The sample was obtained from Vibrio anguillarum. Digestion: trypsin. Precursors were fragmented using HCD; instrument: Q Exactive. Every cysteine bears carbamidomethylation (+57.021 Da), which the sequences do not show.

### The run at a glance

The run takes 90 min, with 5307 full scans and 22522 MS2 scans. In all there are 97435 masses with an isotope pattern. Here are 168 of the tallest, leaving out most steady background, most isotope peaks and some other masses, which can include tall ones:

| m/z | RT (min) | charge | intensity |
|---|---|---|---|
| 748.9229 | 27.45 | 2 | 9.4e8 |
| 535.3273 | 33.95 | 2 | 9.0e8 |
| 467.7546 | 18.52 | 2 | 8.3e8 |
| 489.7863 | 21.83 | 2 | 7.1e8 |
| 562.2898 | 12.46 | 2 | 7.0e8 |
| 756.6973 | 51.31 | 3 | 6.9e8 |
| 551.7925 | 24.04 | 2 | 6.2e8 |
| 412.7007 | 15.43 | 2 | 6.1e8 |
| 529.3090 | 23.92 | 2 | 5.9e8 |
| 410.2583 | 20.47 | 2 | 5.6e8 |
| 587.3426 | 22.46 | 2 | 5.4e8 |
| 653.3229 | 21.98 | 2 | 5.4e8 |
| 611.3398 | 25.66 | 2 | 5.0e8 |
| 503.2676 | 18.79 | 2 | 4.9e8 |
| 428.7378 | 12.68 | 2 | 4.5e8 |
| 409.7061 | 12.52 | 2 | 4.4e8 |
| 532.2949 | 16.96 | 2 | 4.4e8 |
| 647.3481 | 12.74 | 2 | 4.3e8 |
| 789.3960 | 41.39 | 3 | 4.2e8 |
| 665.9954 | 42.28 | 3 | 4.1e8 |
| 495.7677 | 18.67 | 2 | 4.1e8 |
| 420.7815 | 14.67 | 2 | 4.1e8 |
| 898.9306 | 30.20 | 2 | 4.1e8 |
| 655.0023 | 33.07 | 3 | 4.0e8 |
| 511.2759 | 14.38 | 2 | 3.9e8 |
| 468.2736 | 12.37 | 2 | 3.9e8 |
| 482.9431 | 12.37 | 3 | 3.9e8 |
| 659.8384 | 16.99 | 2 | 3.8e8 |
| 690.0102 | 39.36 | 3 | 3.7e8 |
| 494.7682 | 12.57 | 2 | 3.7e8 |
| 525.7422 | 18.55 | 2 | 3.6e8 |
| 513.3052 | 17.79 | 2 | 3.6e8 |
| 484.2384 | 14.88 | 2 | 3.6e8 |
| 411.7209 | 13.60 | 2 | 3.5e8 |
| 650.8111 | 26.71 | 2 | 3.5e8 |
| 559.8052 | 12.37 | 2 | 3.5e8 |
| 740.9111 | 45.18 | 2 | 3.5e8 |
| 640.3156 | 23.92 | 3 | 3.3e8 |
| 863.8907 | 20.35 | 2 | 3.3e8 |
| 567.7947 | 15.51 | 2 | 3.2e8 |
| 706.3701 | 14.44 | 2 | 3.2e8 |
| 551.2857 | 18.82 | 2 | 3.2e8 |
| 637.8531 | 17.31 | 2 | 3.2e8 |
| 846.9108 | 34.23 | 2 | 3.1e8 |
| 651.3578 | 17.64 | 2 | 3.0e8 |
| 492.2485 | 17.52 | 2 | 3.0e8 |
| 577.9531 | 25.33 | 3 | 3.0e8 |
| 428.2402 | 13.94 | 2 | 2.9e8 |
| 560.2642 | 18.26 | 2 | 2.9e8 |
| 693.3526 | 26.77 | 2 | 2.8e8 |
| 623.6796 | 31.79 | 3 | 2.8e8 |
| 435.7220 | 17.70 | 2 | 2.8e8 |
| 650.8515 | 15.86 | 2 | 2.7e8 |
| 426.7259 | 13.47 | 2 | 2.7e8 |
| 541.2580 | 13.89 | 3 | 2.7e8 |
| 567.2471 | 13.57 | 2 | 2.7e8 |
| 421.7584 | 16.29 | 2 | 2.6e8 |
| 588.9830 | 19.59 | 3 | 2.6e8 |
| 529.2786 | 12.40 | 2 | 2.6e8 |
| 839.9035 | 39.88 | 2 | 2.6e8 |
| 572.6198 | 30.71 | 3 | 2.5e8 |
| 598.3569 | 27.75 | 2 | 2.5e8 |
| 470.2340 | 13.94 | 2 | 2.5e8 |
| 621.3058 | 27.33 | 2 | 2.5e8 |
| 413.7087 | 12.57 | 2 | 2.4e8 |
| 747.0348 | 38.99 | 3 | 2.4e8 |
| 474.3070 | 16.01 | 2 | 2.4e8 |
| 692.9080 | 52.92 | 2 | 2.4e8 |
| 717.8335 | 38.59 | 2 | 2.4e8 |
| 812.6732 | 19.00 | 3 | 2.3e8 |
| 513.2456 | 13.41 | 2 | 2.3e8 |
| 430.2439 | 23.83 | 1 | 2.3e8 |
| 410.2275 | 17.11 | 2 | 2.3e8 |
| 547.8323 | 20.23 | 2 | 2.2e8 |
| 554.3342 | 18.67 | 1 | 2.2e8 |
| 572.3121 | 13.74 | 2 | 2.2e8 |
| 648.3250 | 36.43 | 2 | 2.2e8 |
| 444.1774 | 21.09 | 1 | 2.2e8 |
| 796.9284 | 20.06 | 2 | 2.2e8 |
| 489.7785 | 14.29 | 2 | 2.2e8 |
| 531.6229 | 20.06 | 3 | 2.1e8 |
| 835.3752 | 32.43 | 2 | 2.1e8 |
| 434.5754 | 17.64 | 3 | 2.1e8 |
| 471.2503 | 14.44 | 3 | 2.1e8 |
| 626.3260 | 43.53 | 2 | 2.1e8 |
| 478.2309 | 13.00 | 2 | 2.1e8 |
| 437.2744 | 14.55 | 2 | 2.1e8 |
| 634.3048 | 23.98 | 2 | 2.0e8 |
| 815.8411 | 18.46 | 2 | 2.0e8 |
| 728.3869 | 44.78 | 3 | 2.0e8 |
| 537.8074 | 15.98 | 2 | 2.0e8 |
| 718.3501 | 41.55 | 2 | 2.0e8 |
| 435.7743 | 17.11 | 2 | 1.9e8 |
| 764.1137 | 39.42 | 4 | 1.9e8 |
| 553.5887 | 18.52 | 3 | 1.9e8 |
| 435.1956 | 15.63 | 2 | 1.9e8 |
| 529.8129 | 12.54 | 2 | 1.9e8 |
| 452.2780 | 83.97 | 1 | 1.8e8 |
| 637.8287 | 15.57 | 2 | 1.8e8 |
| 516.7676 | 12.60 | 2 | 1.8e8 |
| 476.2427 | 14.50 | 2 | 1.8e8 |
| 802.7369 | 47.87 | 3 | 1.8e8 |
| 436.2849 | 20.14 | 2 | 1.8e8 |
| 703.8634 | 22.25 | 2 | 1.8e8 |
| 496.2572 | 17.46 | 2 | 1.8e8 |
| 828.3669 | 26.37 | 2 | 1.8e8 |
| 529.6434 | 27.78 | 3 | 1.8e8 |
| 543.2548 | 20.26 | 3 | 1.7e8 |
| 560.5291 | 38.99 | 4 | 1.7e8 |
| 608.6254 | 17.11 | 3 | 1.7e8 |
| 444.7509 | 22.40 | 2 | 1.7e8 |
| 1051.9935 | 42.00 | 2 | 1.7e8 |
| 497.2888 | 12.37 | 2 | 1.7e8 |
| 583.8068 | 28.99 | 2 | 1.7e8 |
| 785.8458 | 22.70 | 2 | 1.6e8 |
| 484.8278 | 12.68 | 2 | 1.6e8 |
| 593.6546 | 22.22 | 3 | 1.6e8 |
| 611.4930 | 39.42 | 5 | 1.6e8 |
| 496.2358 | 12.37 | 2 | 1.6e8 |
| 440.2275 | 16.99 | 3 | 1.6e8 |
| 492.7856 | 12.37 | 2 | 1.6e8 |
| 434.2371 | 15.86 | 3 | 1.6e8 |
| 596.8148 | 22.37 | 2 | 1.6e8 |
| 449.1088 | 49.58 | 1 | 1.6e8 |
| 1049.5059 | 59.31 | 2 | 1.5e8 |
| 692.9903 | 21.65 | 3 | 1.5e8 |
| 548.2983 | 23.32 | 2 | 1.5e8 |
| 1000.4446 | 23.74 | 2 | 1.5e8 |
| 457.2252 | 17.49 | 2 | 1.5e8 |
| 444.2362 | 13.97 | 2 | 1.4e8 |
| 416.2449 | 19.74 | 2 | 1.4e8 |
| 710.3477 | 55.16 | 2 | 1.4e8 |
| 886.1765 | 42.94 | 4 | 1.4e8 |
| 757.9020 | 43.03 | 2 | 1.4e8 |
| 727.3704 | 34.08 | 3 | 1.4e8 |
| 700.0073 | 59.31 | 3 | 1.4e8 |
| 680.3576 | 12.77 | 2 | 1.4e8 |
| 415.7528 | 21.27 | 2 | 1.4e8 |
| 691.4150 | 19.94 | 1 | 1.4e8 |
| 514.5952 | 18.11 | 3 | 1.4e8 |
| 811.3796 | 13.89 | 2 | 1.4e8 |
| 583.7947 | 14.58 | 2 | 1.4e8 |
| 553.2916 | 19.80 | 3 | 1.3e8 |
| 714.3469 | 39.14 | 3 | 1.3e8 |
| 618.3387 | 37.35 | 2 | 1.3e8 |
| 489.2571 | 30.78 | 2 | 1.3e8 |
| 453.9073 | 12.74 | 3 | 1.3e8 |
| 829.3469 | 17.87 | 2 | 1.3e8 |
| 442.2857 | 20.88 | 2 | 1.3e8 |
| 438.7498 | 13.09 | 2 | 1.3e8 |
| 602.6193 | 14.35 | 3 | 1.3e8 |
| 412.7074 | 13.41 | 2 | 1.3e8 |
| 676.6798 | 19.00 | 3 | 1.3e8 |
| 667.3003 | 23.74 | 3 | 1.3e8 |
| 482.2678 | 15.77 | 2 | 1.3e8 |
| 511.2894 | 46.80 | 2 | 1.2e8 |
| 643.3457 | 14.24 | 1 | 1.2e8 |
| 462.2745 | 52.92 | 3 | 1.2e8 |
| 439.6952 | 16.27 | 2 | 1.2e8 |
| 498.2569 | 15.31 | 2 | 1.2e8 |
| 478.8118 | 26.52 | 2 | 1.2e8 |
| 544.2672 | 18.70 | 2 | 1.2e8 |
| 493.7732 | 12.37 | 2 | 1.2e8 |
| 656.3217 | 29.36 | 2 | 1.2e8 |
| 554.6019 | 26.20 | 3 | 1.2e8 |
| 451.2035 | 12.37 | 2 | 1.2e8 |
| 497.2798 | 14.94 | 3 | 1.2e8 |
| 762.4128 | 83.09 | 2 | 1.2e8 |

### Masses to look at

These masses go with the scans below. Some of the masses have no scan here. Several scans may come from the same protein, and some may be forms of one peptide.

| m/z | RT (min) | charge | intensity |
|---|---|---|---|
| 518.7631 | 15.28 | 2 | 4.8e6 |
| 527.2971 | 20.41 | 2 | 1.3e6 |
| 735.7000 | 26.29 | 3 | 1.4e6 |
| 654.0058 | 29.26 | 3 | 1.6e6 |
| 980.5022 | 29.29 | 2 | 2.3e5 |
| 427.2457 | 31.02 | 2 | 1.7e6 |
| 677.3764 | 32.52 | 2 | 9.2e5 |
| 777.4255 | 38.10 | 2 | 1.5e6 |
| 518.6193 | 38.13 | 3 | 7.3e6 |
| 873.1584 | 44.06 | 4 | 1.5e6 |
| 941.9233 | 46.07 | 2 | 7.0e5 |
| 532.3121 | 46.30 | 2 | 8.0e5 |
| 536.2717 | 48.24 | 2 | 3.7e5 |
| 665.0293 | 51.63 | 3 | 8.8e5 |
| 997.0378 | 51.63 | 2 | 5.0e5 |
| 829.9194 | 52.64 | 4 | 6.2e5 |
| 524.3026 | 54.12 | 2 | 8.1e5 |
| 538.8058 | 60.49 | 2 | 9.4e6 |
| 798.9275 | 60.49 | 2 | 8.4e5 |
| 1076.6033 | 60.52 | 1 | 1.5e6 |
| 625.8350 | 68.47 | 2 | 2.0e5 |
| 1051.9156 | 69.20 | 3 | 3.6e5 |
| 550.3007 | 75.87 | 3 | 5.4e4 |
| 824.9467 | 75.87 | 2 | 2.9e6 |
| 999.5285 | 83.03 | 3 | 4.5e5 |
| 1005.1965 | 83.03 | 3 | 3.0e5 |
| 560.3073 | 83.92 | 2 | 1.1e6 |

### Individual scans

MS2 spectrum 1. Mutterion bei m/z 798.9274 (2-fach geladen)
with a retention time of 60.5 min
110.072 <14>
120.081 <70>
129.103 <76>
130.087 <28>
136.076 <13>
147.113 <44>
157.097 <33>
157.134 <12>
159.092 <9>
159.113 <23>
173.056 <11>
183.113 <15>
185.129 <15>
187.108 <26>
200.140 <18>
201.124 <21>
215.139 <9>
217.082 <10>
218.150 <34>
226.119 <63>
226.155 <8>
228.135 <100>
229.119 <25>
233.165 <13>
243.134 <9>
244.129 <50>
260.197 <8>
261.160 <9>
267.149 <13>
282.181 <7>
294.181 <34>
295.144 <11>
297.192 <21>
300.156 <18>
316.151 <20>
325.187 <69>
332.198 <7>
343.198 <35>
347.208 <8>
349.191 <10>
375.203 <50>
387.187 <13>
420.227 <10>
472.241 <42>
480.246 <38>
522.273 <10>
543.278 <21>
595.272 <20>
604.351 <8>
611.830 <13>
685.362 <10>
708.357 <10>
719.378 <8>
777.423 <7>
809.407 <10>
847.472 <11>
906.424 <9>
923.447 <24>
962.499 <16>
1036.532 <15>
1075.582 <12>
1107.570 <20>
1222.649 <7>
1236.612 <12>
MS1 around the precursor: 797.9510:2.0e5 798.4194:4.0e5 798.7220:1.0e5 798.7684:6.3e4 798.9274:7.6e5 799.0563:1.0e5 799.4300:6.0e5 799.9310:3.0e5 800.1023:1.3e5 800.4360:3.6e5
Assignments: y1 +K (147.11), y2 +A (218.15), y3 +M (349.19), y4 +A (420.23), y6 +LA (604.35), y7 +D (719.38), y8 +K (847.47), y9 +D (962.50), y10 +I (1075.58), y11 +F (1222.65), y11++ (611.83), y12++ +F (685.36), b2 +[Carbamyl]-AL (228.14), b3 +F (375.20), b4 +F (522.27), y1-H2O (129.10), y1-NH3 (130.09), y2-NH3 (201.12), a2 (200.14), a3 (347.21), internal DLA (300.16), internal IDKD (472.24), imm. F (120.08)
Potential peptides:
1. [Carbamyl]-ALFFIDKDLAAMAK (probable, 90%)
From: Ferritin (ftnA, A0A1Q1GUW7)

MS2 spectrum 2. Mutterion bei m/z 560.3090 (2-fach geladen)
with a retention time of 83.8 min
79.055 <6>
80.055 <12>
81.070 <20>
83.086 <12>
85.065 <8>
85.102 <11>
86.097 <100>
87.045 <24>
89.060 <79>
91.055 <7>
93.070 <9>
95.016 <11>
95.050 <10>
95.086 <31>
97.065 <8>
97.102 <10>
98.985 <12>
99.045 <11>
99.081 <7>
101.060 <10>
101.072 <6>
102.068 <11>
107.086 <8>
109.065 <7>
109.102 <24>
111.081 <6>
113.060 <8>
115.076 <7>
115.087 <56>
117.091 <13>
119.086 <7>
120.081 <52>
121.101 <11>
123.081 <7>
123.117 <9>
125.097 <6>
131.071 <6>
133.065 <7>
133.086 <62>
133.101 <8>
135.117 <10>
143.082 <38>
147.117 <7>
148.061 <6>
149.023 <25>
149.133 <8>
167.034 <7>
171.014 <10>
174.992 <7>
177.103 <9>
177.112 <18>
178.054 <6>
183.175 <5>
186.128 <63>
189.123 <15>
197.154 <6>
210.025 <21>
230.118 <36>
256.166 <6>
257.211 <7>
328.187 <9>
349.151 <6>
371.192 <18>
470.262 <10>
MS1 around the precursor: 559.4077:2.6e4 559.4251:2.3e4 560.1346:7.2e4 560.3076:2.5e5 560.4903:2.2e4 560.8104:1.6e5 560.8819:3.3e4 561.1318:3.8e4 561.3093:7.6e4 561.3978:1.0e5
Assignments: y2 +LG (189.12), b1 +[Carbamyl]-V (143.08), b2 +I (256.17), b3 +D (371.19), b4 +V (470.26), a1 (115.09), internal IDV (328.19), internal NSF (349.15), imm. L/I (86.10), imm. F (120.08)
Potential peptides:
1. [Carbamyl]-VIDVLNSFLG (unlikely, 35%)
From: DegT/DnrJ/EryC1/StrS family aminotransferase (orf41x4, O31015), if the peptide is right

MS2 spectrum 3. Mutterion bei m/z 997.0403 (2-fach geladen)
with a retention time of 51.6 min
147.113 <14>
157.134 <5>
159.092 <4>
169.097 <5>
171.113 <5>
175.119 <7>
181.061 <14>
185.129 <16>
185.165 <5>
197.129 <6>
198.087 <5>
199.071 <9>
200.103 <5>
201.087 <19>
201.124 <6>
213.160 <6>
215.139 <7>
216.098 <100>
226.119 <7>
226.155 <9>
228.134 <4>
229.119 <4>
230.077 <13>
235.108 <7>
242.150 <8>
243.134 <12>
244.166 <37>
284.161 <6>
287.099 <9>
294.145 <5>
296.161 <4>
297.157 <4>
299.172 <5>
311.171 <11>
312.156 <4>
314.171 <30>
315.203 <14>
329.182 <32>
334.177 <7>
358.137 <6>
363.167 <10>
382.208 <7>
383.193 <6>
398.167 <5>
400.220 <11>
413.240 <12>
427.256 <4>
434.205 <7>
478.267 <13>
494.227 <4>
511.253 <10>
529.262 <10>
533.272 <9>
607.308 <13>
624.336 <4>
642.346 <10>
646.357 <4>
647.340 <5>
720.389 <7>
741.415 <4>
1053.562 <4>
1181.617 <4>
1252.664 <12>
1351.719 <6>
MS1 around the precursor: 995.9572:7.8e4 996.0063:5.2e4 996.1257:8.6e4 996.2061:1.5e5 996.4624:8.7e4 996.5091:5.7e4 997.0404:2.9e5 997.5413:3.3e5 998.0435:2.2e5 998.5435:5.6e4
Assignments: y1 +K (147.11), y2 +P (244.17), y3 +A (315.20), y4 +Y (478.27), y5 +E (607.31), y6 +I (720.39), y9 +YAV (1053.56), y10 +Q (1181.62), y11 +A (1252.66), y12 +V (1351.72), b2 +SQ (216.10), b3 +I (329.18), b4 +A (400.22), b5 +E (529.26), b6 +L (642.35), b7 +V (741.42), y2-H2O (226.16), b2-H2O (198.09), b2-NH3 (199.07), b3-H2O (311.17), b3-NH3 (312.16), b4-H2O (382.21), b4-NH3 (383.19), b5-H2O (511.25), b6-H2O (624.34), internal IA-CO (157.13), internal AP (169.10), internal VA (171.11), internal IA (185.13), internal LV-CO (185.17), internal AQ (200.10), internal AE (201.09), internal LV (213.16), internal EL-CO (215.14), internal YA (235.11), internal QI (242.15), internal EL (243.13), internal IAE-H2O (296.16), internal VAQ (299.17), internal IAE (314.17), internal YAV (334.18), internal AQY (363.17), internal AELV (413.24), internal IAEL (427.26), internal AQYA (434.21)
Potential peptides:
1. SQIAELVAQYAVIEYAPK (confident, 99%)
From: DdhC (ddhC, O31006)

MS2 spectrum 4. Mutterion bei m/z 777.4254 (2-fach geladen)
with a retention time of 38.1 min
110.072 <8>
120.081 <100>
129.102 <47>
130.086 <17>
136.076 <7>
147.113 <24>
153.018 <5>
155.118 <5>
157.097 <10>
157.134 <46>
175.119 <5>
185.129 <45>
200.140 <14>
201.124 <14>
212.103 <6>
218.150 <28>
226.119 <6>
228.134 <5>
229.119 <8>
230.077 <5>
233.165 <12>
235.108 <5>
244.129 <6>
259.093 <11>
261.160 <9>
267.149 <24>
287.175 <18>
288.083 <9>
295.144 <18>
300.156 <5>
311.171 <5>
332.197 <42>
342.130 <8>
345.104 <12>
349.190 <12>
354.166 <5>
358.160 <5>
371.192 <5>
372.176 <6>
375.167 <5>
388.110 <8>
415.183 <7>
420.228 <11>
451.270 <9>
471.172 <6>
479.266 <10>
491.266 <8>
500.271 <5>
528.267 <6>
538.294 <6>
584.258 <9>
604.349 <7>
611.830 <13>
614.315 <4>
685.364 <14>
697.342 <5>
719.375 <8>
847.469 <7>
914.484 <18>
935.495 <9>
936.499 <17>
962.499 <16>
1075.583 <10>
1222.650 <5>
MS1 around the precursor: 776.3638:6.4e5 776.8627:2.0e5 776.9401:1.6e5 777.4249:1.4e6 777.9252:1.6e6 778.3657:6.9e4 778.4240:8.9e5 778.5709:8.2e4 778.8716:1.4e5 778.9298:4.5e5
Relative to scan 1, the neutral mass is about 43.00 Da lighter. Shared peaks include scan 1's y6, y7, y8, y9, y10, y11, y11++ and y12++. Shifted by that mass: scan 1's b2 to 185.13, b3 to 332.20, b4 to 479.27.
Assignments: y1 +K (147.11), y2 +A (218.15), y3 +M (349.19), y4 +A (420.23), y5 +A (491.27), y6 +L (604.35), y7 +D (719.38), y8 +K (847.47), y9 +D (962.50), y10 +I (1075.58), y10++ (538.29), y11 +F (1222.65), y11++ (611.83), y12++ +F (685.36), b2 +AL (185.13), b3 +F (332.20), b4 +F (479.27), y1-H2O (129.10), y1-NH3 (130.09), y2-H2O (200.14), y2-NH3 (201.12), a2 (157.13), a4 (451.27), internal ID (229.12), internal LF-CO (233.17), internal DK (244.13), internal LF (261.16), internal FF-CO (267.15), internal FF (295.14), internal DLA (300.16), internal DLAA (371.19), imm. F (120.08)
Potential peptides:
1. ALFFIDKDLAAMAK (confident, 99%)
From: Ferritin (ftnA, A0A1Q1GUW7)

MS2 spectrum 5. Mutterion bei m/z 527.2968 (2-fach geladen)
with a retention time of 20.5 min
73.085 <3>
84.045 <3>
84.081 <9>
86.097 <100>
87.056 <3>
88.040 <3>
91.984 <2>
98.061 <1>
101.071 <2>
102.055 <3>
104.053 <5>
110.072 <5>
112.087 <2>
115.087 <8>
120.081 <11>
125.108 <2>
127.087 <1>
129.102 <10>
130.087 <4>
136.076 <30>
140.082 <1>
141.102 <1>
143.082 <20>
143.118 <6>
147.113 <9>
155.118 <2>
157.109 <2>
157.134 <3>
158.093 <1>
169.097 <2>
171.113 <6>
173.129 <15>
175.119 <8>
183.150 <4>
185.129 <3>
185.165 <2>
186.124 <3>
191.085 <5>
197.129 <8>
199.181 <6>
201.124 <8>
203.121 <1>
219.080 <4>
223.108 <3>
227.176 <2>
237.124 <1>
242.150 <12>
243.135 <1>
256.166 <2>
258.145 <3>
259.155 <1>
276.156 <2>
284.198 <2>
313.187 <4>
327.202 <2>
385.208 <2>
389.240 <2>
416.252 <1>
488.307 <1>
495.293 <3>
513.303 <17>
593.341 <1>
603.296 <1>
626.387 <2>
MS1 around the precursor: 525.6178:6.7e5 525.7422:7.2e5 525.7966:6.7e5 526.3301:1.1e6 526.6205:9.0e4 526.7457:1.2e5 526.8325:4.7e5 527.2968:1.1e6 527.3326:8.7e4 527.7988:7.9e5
Assignments: y1 +K (147.11), y2 +E (276.16), y3 +L (389.24), y4 +V (488.31), b2 +LS (201.12), y1-H2O (129.10), y1-NH3 (130.09), y2-H2O (258.15), a2 (173.13), internal LE (243.14), imm. E-H2O (84.05), imm. K-NH3 (84.08), imm. L/I (86.10), imm. E (102.06), imm. Y (136.08)
Potential peptides:
1. LSYTTVLEK (confident, 99%)
From: Uridylate kinase (pyrH, A0A191W5P4)
Apparently also in the isolation window: AAVALIPPTAK, 2+, precursor 526.33. Ions: b2 (143.08), b3 (242.15), b4 (313.19), y4 (416.25), y5 (513.30), y6 (626.39)

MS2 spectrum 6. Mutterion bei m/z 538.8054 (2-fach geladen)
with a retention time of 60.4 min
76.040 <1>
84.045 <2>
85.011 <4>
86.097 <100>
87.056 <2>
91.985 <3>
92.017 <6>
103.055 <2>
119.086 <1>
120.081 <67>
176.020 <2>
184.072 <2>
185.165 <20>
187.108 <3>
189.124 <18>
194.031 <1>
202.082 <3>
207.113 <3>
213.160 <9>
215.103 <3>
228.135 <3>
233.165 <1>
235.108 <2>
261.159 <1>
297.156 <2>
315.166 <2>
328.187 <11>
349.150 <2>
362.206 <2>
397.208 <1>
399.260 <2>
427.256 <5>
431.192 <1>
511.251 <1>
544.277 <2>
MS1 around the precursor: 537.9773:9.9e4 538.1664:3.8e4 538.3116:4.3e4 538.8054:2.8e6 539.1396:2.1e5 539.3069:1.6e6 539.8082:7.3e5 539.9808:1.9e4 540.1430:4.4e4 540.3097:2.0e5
Assignments: y1 +G (76.04), y2 +L (189.12), b2 +VI (213.16), b3 +D (328.19), b4 +V (427.26), a2 (185.17), a4 (399.26), internal NS-H2O (184.07), internal DV-CO (187.11), internal NS (202.08), internal SF-CO (207.11), internal DV (215.10), internal LN (228.14), internal FL-CO (233.17), internal SF (235.11), internal FL (261.16), internal LNS-H2O (297.16), internal LNS (315.17), internal NSF (349.15), imm. L/I (86.10), imm. N (87.06), imm. F (120.08)
Potential peptides:
1. VIDVLNSFLG (confident, 99%)
From: DegT/DnrJ/EryC1/StrS family aminotransferase (orf41x4, O31015)

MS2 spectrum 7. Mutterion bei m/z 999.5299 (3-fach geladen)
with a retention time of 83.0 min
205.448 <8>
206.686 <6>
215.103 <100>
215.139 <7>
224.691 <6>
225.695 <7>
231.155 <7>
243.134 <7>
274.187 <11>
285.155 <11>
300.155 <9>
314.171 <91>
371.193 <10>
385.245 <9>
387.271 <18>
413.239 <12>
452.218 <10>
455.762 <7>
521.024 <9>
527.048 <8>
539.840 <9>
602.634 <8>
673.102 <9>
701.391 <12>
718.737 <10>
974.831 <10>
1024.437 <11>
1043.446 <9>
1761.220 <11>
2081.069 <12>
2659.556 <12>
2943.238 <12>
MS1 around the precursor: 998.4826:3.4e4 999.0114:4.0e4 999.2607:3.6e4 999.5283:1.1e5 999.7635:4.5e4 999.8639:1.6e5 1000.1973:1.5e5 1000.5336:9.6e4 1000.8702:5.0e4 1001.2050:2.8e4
Assignments: y2 +VR (274.19), y3 +L (387.27), y6 +QAD (701.39), b2 +DV (215.10), b3 +V (314.17), b4 +V (413.24), a4 (385.25), internal TL (215.14), internal EL (243.13), internal VGQ (285.16), internal IDA (300.16), internal LEQ (371.19)
Potential peptides:
1. DVVVGQVELATLEQVDGMIDAIQADLVR (possible, 60%)
From: inorganic diphosphatase (EAY46_06835, A0ABR9Z2W7), if the peptide is right

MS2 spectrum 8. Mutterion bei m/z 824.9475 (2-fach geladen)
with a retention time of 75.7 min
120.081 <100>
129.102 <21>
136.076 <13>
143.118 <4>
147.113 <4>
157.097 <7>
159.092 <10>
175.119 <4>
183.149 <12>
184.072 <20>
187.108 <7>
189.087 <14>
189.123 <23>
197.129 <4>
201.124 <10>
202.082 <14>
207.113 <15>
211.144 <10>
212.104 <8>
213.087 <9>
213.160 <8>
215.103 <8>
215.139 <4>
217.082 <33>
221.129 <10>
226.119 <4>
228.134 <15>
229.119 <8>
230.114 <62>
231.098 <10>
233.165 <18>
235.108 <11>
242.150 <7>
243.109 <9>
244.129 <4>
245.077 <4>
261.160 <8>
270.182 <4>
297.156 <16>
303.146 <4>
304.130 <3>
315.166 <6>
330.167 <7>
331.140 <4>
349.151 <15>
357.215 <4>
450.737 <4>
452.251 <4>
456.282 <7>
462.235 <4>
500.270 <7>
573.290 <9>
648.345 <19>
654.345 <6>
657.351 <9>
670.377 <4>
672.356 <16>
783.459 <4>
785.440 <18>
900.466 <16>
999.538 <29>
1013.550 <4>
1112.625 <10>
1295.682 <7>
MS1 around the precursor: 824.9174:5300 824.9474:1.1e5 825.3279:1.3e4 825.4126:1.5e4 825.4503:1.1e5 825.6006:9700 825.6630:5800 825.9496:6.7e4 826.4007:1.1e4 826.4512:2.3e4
Compared with scan 6, this peptide measures about 572.28 Da heavier. Shared peaks include scan 6's y2. Shifted by that mass: that scan's b2 to 785.44 (b7 here), b3 to 900.47 (b8 here), b4 to 999.54 (b9 here).
Assignments: y2 +LG (189.12), b2 +SE (217.08), b3 +I (330.17), b5 +DK (573.29), b6 +V (672.36), b7 +I (785.44), b8 +D (900.47), b8++ (450.74), b9 +V (999.54), b9++ (500.27), b10 +L (1112.63), b12++ +NS (657.35), b6-H2O (654.35), b12-H2O (1295.68), b12-H2O++ (648.35), a2 (189.09), internal NS-H2O (184.07), internal DV-CO (187.11), internal ID-CO (201.12), internal NS (202.08), internal SF-CO (207.11), internal VI (213.16), internal DV (215.10), internal LN (228.13), internal ID (229.12), internal FL-CO (233.17), internal SF (235.11), internal DK (244.13), internal FL (261.16), internal LNS-H2O (297.16), internal LNS (315.17), internal NSF-H2O (331.14), internal NSF (349.15), internal IDK (357.22), internal IDKV (456.28), internal LNSF (462.24), imm. F (120.08)
Potential peptides:
1. SEIDKVIDVLNSFLG (confident, 99%)
From: DegT/DnrJ/EryC1/StrS family aminotransferase (orf41x4, O31015)

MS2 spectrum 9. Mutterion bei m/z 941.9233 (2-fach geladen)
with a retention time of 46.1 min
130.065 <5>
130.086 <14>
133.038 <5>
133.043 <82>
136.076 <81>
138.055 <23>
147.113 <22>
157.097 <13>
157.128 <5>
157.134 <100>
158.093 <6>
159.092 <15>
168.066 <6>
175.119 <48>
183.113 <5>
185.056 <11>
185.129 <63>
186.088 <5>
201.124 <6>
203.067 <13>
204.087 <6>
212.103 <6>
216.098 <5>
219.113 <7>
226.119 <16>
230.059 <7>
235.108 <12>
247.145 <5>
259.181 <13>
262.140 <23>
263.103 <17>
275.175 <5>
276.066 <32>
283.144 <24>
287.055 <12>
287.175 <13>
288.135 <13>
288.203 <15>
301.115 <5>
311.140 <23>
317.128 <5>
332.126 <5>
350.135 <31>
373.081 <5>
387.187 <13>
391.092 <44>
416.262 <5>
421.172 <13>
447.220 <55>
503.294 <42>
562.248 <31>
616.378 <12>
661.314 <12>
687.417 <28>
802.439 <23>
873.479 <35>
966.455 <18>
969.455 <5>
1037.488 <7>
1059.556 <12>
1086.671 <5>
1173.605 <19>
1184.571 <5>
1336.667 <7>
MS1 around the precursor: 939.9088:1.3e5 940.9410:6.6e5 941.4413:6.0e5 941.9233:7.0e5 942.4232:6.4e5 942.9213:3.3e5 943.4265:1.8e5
Assignments: y1 +R (175.12), y2 +L (288.20), y3 +Q (416.26), y4 +S (503.29), y5 +I (616.38), y6 +A (687.42), y7 +D (802.44), y8 +A (873.48), y9 +W (1059.56), y10 +N (1173.61), y11 +Y (1336.67), b2 +GV (157.10), b3 +C (317.13), y1-NH3 (158.09), internal DAIS (387.19), internal CDD (391.09), imm. C(cam) (133.04), imm. Y (136.08), imm. W (159.09)
Potential peptides:
1. GVCDDYNWADAISQLR (confident, 99%)
From: Uridylate kinase (pyrH, A0A191W5P4)

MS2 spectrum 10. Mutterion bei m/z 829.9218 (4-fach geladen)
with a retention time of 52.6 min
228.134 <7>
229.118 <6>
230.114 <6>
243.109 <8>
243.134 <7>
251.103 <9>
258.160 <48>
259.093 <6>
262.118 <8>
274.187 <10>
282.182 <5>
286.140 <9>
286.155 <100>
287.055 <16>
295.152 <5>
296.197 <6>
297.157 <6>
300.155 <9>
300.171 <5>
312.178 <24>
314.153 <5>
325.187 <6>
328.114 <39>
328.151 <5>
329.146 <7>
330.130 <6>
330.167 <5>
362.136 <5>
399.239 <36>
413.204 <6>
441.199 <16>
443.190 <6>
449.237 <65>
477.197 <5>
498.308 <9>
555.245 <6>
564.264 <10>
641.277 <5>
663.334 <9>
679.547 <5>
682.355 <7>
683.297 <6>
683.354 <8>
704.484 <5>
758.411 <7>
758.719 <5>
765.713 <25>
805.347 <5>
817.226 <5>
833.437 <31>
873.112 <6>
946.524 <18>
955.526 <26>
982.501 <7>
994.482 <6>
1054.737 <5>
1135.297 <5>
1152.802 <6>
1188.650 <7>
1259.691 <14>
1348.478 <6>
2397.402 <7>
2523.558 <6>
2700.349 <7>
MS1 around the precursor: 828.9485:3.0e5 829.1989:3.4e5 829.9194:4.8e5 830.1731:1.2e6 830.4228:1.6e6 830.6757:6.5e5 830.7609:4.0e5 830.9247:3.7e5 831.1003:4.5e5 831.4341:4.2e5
Assignments: y2 +HR (312.18), y3 +H (449.24), y4 +D (564.26), y5 +V (663.33), y7 +GI (833.44), y8 +L (946.52), y10 +EI (1188.65), y11 +A (1259.69), b2 +VW (286.16), b3 +L (399.24), b4 +V (498.31), y2-NH3 (295.15), y6-H2O (758.41), a2 (258.16), internal IN (228.13), internal DL (229.12), internal NQ (243.11), internal EI (243.13), internal QAP (297.16), internal DLA (300.16), internal WL (300.17), internal PDD (328.11), internal QAE (329.15), internal TDL (330.17), internal PDDI (441.20), internal NQAE (443.19), internal PDDIN (555.25), internal PDDINQ (683.30)
Potential peptides:
1. VWLVDYTDLAQAPDDINQAEILGIVDHHR (probable, 90%)
From: inorganic diphosphatase (EAY46_06835, A0ABR9Z2W7)

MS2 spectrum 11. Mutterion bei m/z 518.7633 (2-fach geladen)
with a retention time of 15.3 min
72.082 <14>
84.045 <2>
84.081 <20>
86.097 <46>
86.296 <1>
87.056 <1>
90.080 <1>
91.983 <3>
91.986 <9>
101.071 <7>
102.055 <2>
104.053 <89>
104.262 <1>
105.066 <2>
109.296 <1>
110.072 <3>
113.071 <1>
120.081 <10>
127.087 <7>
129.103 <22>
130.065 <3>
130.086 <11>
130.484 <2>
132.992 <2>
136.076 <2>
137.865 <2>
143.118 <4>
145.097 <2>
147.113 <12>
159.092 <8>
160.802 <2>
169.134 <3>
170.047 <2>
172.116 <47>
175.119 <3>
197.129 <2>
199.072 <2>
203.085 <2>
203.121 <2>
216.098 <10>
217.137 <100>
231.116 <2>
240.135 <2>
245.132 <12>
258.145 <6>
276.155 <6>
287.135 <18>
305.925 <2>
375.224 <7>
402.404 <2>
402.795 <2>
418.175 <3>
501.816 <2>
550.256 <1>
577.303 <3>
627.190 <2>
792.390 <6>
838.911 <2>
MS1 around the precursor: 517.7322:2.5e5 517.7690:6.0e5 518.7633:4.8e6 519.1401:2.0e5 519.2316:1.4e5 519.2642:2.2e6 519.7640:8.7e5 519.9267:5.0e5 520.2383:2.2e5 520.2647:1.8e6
Assignments: y1 +K (147.11), y2 +E (276.16), y3 +V (375.22), y5 +AM (577.30), y7 +SQ (792.39), b2 +ML (245.13), y1-H2O (129.10), y1-NH3 (130.09), y2-H2O (258.15), a2 (217.14), internal AM (203.09), internal MV-CO (203.12), internal SQ (216.10), internal MV (231.12), internal SQA (287.14), internal SQAM (418.18), imm. V (72.08), imm. E-H2O (84.05), imm. K-NH3 (84.08), imm. L/I (86.10), imm. Q (101.07), imm. E (102.06), imm. M (104.05)
Potential peptides:
1. MLSQAMVEK (likely, 65%)
From: Ferritin (ftnA, A0A1Q1GUW7), if the peptide is right

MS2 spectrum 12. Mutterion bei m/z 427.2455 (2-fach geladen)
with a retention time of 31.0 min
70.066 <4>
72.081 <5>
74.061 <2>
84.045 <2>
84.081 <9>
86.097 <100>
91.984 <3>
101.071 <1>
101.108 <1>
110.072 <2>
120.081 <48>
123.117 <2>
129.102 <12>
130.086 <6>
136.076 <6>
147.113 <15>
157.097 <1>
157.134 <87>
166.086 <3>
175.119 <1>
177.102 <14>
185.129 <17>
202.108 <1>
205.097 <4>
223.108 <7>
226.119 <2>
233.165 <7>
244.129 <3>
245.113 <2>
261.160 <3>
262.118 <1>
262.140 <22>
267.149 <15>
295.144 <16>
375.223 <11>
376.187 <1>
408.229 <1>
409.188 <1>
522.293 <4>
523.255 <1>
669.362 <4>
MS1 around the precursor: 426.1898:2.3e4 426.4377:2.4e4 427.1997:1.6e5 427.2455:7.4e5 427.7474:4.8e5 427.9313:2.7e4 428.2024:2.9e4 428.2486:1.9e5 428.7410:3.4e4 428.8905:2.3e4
Compared with scan 4, this peptide measures about 700.36 Da lighter. The peaks in common include scan 4's b2 and y1. Moved by the same mass: scan 4's y9 to 262.14 (y2 here), y10 to 375.22 (y3 here), y11 to 522.29 (y4 here).
Assignments: y1 +K (147.11), y2 +D (262.14), y3 +I (375.22), y4 +F (522.29), y5 +F (669.36), b2 +AL (185.13), y1-H2O (129.10), y1-NH3 (130.09), y2-H2O (244.13), y2-NH3 (245.11), a2 (157.13), internal LF-CO (233.17), internal LF (261.16), internal FF-CO (267.15), internal FF (295.14), internal FID (376.19), internal LFF (408.23), internal FFID (523.26), imm. K-NH3 (84.08), imm. L/I (86.10), imm. K (101.11), imm. F (120.08)
Potential peptides:
1. ALFFIDK (confident, 98%)
From: Ferritin (ftnA, A0A1Q1GUW7)

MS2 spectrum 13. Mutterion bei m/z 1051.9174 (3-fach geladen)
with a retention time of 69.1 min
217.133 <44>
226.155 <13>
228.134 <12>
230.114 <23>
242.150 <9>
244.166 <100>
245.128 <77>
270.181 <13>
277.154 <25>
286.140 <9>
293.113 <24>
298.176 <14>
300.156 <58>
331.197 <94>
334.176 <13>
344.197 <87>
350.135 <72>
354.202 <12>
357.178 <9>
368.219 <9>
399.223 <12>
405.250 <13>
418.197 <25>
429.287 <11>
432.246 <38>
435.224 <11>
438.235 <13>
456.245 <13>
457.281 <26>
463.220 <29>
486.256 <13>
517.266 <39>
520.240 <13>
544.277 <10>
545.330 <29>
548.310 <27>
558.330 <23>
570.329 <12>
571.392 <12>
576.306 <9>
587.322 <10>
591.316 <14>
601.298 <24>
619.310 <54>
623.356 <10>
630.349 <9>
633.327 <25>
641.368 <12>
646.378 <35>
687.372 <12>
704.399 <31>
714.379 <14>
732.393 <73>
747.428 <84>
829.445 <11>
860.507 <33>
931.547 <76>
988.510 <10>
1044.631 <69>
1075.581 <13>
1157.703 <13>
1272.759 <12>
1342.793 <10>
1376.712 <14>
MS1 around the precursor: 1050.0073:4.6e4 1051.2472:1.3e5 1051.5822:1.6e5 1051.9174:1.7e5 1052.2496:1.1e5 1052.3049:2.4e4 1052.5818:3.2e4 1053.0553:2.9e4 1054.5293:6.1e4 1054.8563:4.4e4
Assignments: y2 +PK (244.17), y3 +S (331.20), y4 +T (432.25), y5 +L (545.33), y6 +T (646.38), y7 +T (747.43), y8 +L (860.51), y9 +A (931.55), y10 +L (1044.63), y13 +ANL (1342.79), b3 +LGE (300.16), b4 +Y (463.22), b5 +L (576.31), b6 +G (633.33), b7 +V (732.39), b8 +P (829.45), b10 +FV (1075.58), y2-H2O (226.16), b7-H2O (714.38), a4 (435.22), a5 (548.31), a7 (704.40), internal PF-CO (217.13), internal NL (228.13), internal PF (245.13), internal LGV (270.18), internal YL (277.15), internal TSP (286.14), internal EY (293.11), internal YLG (334.18), internal VPF (344.20), internal GEY (350.14), internal LTSP (399.22), internal PFVL (457.28), internal PFVLT (558.33)
Potential peptides:
1. LGEYLGVPFVLTTTSGSSANLLALTTLTSPK isolated at M+2 (confident, 98%)
From: DdhC (ddhC, O31006)

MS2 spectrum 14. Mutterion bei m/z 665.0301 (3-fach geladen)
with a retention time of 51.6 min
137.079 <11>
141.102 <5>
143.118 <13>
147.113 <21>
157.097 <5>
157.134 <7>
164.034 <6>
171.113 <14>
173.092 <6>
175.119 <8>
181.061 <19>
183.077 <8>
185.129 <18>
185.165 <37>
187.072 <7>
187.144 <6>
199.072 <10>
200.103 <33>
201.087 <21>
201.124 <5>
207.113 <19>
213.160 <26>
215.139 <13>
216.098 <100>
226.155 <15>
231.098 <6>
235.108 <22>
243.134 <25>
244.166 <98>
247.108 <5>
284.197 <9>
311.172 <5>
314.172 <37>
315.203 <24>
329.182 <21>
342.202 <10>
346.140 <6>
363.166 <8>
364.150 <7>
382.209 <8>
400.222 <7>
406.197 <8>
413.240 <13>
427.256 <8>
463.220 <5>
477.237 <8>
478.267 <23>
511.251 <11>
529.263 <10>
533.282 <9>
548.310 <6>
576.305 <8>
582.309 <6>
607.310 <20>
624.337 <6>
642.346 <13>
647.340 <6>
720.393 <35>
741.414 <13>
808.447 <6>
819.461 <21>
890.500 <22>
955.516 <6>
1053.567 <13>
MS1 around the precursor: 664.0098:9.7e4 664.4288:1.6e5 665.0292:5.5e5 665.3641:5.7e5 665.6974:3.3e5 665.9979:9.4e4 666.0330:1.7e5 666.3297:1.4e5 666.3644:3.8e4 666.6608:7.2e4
Same neutral mass as scan 3, at another charge and at about the same time. Shared peaks include scan 3's b7, y1, y2, y3, y4, y5, y6 and y9.
Assignments: y1 +K (147.11), y2 +P (244.17), y3 +A (315.20), y4 +Y (478.27), y5 +E (607.31), y6 +I (720.39), y7 +V (819.46), y8 +A (890.50), y9 +Y (1053.57), b2 +SQ (216.10), b3 +I (329.18), b4 +A (400.22), b5 +E (529.26), b6 +L (642.35), b7 +V (741.41), y2-H2O (226.16), y10-H2O++ (582.31), b2-NH3 (199.07), b3-H2O (311.17), b4-H2O (382.21), b5-H2O (511.25), b6-H2O (624.34), internal VA-CO (143.12), internal IA-CO (157.13), internal VA (171.11), internal AE-CO (173.09), internal AE-H2O (183.08), internal IA (185.13), internal LV-CO (185.17), internal AQ (200.10), internal AE (201.09), internal YA-CO (207.11), internal LV (213.16), internal EL-CO (215.14), internal YA (235.11), internal EL (243.13), internal LVA (284.20), internal IAE (314.17), internal ELV (342.20), internal EYA-H2O (346.14), internal AQY (363.17), internal EYA (364.15), internal IEY (406.20), internal AELV (413.24), internal IAEL (427.26), internal IEYA (477.24)
Potential peptides:
1. SQIAELVAQYAVIEYAPK (confident, 99%)
From: DdhC (ddhC, O31006)

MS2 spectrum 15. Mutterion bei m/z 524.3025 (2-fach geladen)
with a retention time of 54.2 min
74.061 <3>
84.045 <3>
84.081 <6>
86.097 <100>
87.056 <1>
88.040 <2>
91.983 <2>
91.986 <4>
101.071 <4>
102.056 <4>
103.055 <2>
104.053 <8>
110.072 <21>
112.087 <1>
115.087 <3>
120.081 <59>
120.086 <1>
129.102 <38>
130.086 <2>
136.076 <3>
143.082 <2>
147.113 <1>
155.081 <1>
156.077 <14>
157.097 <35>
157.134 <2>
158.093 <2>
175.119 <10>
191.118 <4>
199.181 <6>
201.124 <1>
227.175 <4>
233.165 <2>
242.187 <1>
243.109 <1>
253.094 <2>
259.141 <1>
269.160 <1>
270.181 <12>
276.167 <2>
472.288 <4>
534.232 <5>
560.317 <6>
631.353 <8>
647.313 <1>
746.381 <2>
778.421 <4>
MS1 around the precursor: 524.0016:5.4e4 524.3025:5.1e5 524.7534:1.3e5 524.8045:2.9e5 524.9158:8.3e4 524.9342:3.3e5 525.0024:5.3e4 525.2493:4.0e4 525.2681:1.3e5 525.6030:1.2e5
Assignments: y1 +R (175.12), y2 +T (276.17), y5 +GNL (560.32), y6 +A (631.35), y7 +F (778.42), b1 +[Carbamyl]-L (157.10), b2 +L (270.18), y1-NH3 (158.09), y2-NH3 (259.14), a1 (129.10), a2 (242.19), internal AGN (243.11), imm. T (74.06), imm. L/I (86.10), imm. N (87.06), imm. R-NH3 (112.09), imm. F (120.08)
Potential peptides:
1. [Carbamyl]-LLFAGNLTR (probable, 90%)
From: DdhC (ddhC, O31006)

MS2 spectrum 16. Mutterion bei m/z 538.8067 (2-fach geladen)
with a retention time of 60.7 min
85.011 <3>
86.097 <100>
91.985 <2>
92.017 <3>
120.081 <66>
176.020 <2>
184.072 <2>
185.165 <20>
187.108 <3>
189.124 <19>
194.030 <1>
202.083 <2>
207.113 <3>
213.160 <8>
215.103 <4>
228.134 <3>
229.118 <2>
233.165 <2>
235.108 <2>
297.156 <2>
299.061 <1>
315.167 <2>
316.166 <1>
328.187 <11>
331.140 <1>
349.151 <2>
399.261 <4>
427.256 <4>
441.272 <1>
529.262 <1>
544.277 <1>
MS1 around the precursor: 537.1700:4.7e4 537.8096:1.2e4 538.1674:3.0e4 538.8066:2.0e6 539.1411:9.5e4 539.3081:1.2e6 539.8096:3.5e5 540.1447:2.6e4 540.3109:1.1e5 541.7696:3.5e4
Same precursor as scan 6 and at about the same time. Recurring here: scan 6's b2, b3, b4 and y2.
Assignments: y2 +LG (189.12), b2 +VI (213.16), b3 +D (328.19), b4 +V (427.26), a2 (185.17), a4 (399.26), internal NS-H2O (184.07), internal DV-CO (187.11), internal NS (202.08), internal SF-CO (207.11), internal DV (215.10), internal LN (228.13), internal ID (229.12), internal SF (235.11), internal LNS-H2O (297.16), internal LNS (315.17), internal NSF-H2O (331.14), internal NSF (349.15), internal IDVL (441.27), imm. L/I (86.10), imm. F (120.08)
Potential peptides:
1. VIDVLNSFLG (probable, 90%)
From: DegT/DnrJ/EryC1/StrS family aminotransferase (orf41x4, O31015)

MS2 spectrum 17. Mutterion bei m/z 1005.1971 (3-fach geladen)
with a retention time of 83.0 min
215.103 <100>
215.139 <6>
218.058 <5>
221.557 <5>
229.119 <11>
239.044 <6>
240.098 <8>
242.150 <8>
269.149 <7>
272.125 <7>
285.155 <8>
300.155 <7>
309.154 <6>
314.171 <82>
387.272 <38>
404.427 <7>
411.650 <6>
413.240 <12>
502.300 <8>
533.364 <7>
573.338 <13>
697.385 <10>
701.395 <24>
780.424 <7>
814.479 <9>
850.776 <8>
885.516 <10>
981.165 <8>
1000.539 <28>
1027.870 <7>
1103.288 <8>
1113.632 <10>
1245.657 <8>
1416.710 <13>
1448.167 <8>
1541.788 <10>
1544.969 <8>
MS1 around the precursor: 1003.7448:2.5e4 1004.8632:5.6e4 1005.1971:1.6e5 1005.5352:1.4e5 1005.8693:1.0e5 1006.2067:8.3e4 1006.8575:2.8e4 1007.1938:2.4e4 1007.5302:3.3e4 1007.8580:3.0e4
Assignments: y3 +LVR (387.27), y4 +D (502.30), y5 +A (573.34), y6 +Q (701.40), y7 +I (814.48), y8 +A (885.52), y9 +D (1000.54), y10 +I (1113.63), b2 +DV (215.10), b3 +V (314.17), b4 +V (413.24), b7 +GQV (697.39), internal TL (215.14), internal VE (229.12), internal IQ (242.15), internal VDG (272.13), internal VGQ (285.16), internal IDA (300.16)
Potential peptides:
1. DVVVGQVELATLEQVDGM[Oxidation]IDAIQADLVR isolated at M+1 (probable, 90%)
From: inorganic diphosphatase (EAY46_06835, A0ABR9Z2W7)

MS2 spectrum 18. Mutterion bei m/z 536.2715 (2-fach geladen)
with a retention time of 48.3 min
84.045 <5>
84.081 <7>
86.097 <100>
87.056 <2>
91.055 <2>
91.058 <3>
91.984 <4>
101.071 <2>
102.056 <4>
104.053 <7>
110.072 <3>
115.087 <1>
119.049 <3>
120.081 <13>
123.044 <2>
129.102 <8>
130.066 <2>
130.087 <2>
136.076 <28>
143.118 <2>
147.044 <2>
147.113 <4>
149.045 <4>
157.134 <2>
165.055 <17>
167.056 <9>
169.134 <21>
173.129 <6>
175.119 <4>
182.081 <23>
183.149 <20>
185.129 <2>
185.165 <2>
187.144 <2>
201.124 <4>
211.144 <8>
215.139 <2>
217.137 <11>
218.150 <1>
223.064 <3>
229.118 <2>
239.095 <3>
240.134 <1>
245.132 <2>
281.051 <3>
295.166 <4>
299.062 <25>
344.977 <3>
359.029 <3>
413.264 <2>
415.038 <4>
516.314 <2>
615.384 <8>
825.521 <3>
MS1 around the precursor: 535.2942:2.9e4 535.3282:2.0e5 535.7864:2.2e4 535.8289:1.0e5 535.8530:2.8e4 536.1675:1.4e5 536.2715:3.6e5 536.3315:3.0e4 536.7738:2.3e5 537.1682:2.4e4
Assignments: none
Potential peptides: unassigned

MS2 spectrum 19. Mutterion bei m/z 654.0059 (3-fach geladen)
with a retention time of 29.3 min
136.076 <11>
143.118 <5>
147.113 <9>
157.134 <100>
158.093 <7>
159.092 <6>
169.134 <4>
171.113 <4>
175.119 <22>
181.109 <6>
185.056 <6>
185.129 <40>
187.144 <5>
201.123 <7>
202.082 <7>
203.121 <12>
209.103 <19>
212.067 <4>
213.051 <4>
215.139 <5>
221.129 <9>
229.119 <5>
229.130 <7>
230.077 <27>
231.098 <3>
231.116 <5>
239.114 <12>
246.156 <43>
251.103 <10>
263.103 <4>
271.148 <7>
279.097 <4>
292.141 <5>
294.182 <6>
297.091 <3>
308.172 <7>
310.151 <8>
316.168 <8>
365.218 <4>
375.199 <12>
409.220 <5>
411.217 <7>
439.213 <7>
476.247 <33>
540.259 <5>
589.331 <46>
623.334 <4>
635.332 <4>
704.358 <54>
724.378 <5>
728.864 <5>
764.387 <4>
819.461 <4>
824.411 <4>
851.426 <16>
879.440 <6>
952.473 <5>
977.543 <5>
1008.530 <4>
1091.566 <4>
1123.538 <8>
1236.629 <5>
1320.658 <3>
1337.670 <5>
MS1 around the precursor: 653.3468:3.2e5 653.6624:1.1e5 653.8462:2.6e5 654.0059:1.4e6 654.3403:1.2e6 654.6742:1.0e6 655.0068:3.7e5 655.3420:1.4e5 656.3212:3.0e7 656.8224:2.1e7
Assignments: y1 +R (175.12), y2 +A (246.16), y3 +E (375.20), y4 +T (476.25), y5 +L (589.33), y6 +D (704.36), y7 +F (851.43), y8 +T (952.47), y10 +GN (1123.54), y11 +L (1236.63), y12 +T (1337.67), b2 +AI (185.13), b3 +M (316.17), b6 +VAH (623.33), b7 +T (724.38), b10 +LGN (1008.53), y1-NH3 (158.09), y2-NH3 (229.13), y13-H2O++ (728.86), y14-H2O++ (764.39), y16-H2O++ (879.44), b8-H2O (819.46), b11-H2O (1091.57), a2 (157.13), internal VA-CO (143.12), internal VA (171.11), internal AH-CO (181.11), internal TL-CO (187.14), internal DL-CO (201.12), internal MV-CO (203.12), internal AH (209.10), internal TL (215.14), internal DL (229.12), internal TE (231.10), internal MV (231.12), internal HT (239.11), internal FD (263.10), internal AHT-H2O (292.14), internal VAH (308.17), internal AHT (310.15), internal VAHT (409.22), internal MVAH (439.21)
Potential peptides:
1. AIMVAHTLGNTFDLTEAR (confident, 99%)
From: DdhC (ddhC, O31006)

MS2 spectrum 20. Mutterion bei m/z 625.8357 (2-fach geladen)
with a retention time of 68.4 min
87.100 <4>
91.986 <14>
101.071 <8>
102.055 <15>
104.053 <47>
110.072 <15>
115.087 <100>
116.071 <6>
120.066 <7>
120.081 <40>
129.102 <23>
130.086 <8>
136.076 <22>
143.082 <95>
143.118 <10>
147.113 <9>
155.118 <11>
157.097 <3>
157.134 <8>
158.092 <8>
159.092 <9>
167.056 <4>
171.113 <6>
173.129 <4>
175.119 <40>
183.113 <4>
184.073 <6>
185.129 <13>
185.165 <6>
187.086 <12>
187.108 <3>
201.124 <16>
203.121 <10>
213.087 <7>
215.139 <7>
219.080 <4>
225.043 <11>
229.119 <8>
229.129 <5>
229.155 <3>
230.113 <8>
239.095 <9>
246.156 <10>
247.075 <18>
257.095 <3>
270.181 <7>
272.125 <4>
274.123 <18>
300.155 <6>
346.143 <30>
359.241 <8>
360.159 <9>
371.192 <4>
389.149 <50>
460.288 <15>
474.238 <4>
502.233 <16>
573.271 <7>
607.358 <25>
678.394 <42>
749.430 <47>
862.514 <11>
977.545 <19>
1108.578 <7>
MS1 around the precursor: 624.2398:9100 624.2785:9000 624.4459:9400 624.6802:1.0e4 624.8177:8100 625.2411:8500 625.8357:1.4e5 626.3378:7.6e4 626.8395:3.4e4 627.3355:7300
Assignments: y1 +R (175.12), y2 +A (246.16), y3 +L (359.24), y4 +T (460.29), y5 +F (607.36), y6 +A (678.39), y7 +A (749.43), y8 +L (862.51), y9 +D (977.55), y10 +M (1108.58), b1 +[Carbamyl]-V (143.08), b2 +M (274.12), b3 +D (389.15), b4 +L (502.23), b5 +A (573.27), y1-NH3 (158.09), y2-NH3 (229.13), a1 (115.09), a4 (474.24), internal LA-CO (157.13), internal LA (185.13), internal DL-CO (201.12), internal TL (215.14), internal MD-CO (219.08), internal DL (229.12), internal MD (247.08), internal DLA (300.16), internal MDL (360.16), internal DLAA (371.19), imm. M (104.05), imm. F (120.08)
Potential peptides:
1. [Carbamyl]-VMDLAAFTLAR (probable, 90%)
From: Uridylate kinase (pyrH, A0A191W5P4)

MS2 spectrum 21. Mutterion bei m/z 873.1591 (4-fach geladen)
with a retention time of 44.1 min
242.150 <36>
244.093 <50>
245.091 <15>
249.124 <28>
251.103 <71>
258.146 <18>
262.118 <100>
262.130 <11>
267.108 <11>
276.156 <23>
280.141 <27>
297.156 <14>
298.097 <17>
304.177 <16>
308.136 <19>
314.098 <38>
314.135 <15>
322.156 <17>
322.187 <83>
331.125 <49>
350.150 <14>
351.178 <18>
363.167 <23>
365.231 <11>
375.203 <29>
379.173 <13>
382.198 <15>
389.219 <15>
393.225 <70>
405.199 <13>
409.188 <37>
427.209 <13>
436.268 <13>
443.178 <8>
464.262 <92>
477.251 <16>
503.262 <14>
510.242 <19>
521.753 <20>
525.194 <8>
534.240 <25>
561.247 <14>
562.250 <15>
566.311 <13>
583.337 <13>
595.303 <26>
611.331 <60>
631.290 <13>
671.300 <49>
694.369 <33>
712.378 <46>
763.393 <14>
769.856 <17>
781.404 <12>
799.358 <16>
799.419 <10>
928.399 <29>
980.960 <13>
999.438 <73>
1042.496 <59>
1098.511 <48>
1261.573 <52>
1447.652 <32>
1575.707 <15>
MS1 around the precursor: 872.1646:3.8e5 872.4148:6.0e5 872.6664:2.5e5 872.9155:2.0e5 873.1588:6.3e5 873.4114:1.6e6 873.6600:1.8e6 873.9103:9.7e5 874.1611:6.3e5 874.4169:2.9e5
Assignments: y2 +EK (276.16), y3 +E (405.20), y4 +E (534.24), y5 +H (671.30), y6 +Q (799.36), y7 +E (928.40), y8 +A (999.44), y9 +V (1098.51), y10 +Y (1261.57), y10++ (631.29), y11 +W (1447.65), y12 +Q (1575.71), b3 +LAH (322.19), b4 +A (393.23), b5 +A (464.26), b6 +F (611.33), b7 +T (712.38), b10 +SQD (1042.50), b10++ (521.75), y2-H2O (258.15), b3-H2O (304.18), b7-H2O (694.37), b8-H2O (781.40), a4 (365.23), a5 (436.27), a6 (583.34), internal LQ (242.15), internal QD (244.09), internal FT (249.12), internal YS (251.10), internal FN (262.12), internal HE (267.11), internal AHA (280.14), internal WY-CO (322.16), internal SQD (331.13), internal WY (350.15), internal AHAA (351.18), internal TFN (363.17), internal NFL (375.20), internal FLQ (389.22), internal FNF (409.19), internal HAAF (427.21), internal NFLQ (503.26), internal HEEE (525.19)
Potential peptides:
1. LAHAAFTSQDYSTFNFLQWYVAEQHEEEK (confident, 99%)
From: Ferritin (ftnA, A0A1Q1GUW7)

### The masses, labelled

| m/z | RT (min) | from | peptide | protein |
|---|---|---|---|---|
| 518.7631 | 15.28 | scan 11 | MLSQAMVEK (uncertain) | ftnA, if the peptide is right |
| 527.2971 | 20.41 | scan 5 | LSYTTVLEK | pyrH |
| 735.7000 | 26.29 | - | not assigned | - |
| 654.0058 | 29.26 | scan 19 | AIMVAHTLGNTFDLTEAR | ddhC |
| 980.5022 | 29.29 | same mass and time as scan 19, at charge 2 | AIMVAHTLGNTFDLTEAR | ddhC |
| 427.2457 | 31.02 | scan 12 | ALFFIDK | ftnA |
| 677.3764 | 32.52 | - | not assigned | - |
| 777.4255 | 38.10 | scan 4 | ALFFIDKDLAAMAK | ftnA |
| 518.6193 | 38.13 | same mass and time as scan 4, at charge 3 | ALFFIDKDLAAMAK | ftnA |
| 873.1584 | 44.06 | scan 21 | LAHAAFTSQDYSTFNFLQWYVAEQHEEEK | ftnA |
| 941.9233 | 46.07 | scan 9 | GVCDDYNWADAISQLR | pyrH |
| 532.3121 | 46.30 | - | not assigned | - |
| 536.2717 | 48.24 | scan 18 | not assigned | - |
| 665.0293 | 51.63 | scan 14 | SQIAELVAQYAVIEYAPK | ddhC |
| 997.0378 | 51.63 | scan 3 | SQIAELVAQYAVIEYAPK | ddhC |
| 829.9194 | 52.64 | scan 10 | VWLVDYTDLAQAPDDINQAEILGIVDHHR | inorganic diphosphatase (A0ABR9Z2W7) |
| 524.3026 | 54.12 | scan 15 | [Carbamyl]-LLFAGNLTR | ddhC |
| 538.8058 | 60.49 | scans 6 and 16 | VIDVLNSFLG | orf41x4 |
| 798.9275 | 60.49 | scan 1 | [Carbamyl]-ALFFIDKDLAAMAK | ftnA |
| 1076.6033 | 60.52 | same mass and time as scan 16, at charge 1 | VIDVLNSFLG | orf41x4 |
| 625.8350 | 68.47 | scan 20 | [Carbamyl]-VMDLAAFTLAR | pyrH |
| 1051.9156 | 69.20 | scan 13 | LGEYLGVPFVLTTTSGSSANLLALTTLTSPK isolated at M+2 | ddhC |
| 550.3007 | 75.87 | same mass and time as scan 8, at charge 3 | SEIDKVIDVLNSFLG | orf41x4 |
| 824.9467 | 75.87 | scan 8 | SEIDKVIDVLNSFLG | orf41x4 |
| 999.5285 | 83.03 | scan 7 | DVVVGQVELATLEQVDGMIDAIQADLVR (uncertain) | inorganic diphosphatase (A0ABR9Z2W7), if the peptide is right |
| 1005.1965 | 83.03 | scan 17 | DVVVGQVELATLEQVDGM[Oxidation]IDAIQADLVR isolated at M+1 | inorganic diphosphatase (A0ABR9Z2W7) |
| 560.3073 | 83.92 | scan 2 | [Carbamyl]-VIDVLNSFLG (only a guess) | orf41x4, if the peptide is right |

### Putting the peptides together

- Scans 1, 4, 12 and 21: 3 peptides of Ferritin (ftnA, A0A1Q1GUW7). These scans cover residues 104-132 and 150-163 of its 175 residues. Scan 11 may belong here too.
- Scans 3, 13, 14, 15 and 19: 4 peptides of DdhC (ddhC, O31006). These scans cover residues 8-25, 71-101, 161-178 and 375-383 of its 437 residues.
- Scans 5, 9 and 20: 3 peptides of Uridylate kinase (pyrH, A0A191W5P4). These scans cover residues 112-127, 187-195 and 199-209 of its 243 residues.
- Scans 6, 8 and 16: 2 peptides of DegT/DnrJ/EryC1/StrS family aminotransferase (orf41x4, O31015). These scans cover residues 357-371 of its 371 residues. Scan 2 may belong here too.
- Scans 10 and 17: 2 peptides of inorganic diphosphatase (EAY46_06835, A0ABR9Z2W7). These scans cover residues 67-95 and 210-237 of its 301 residues. Scan 7 may belong here too.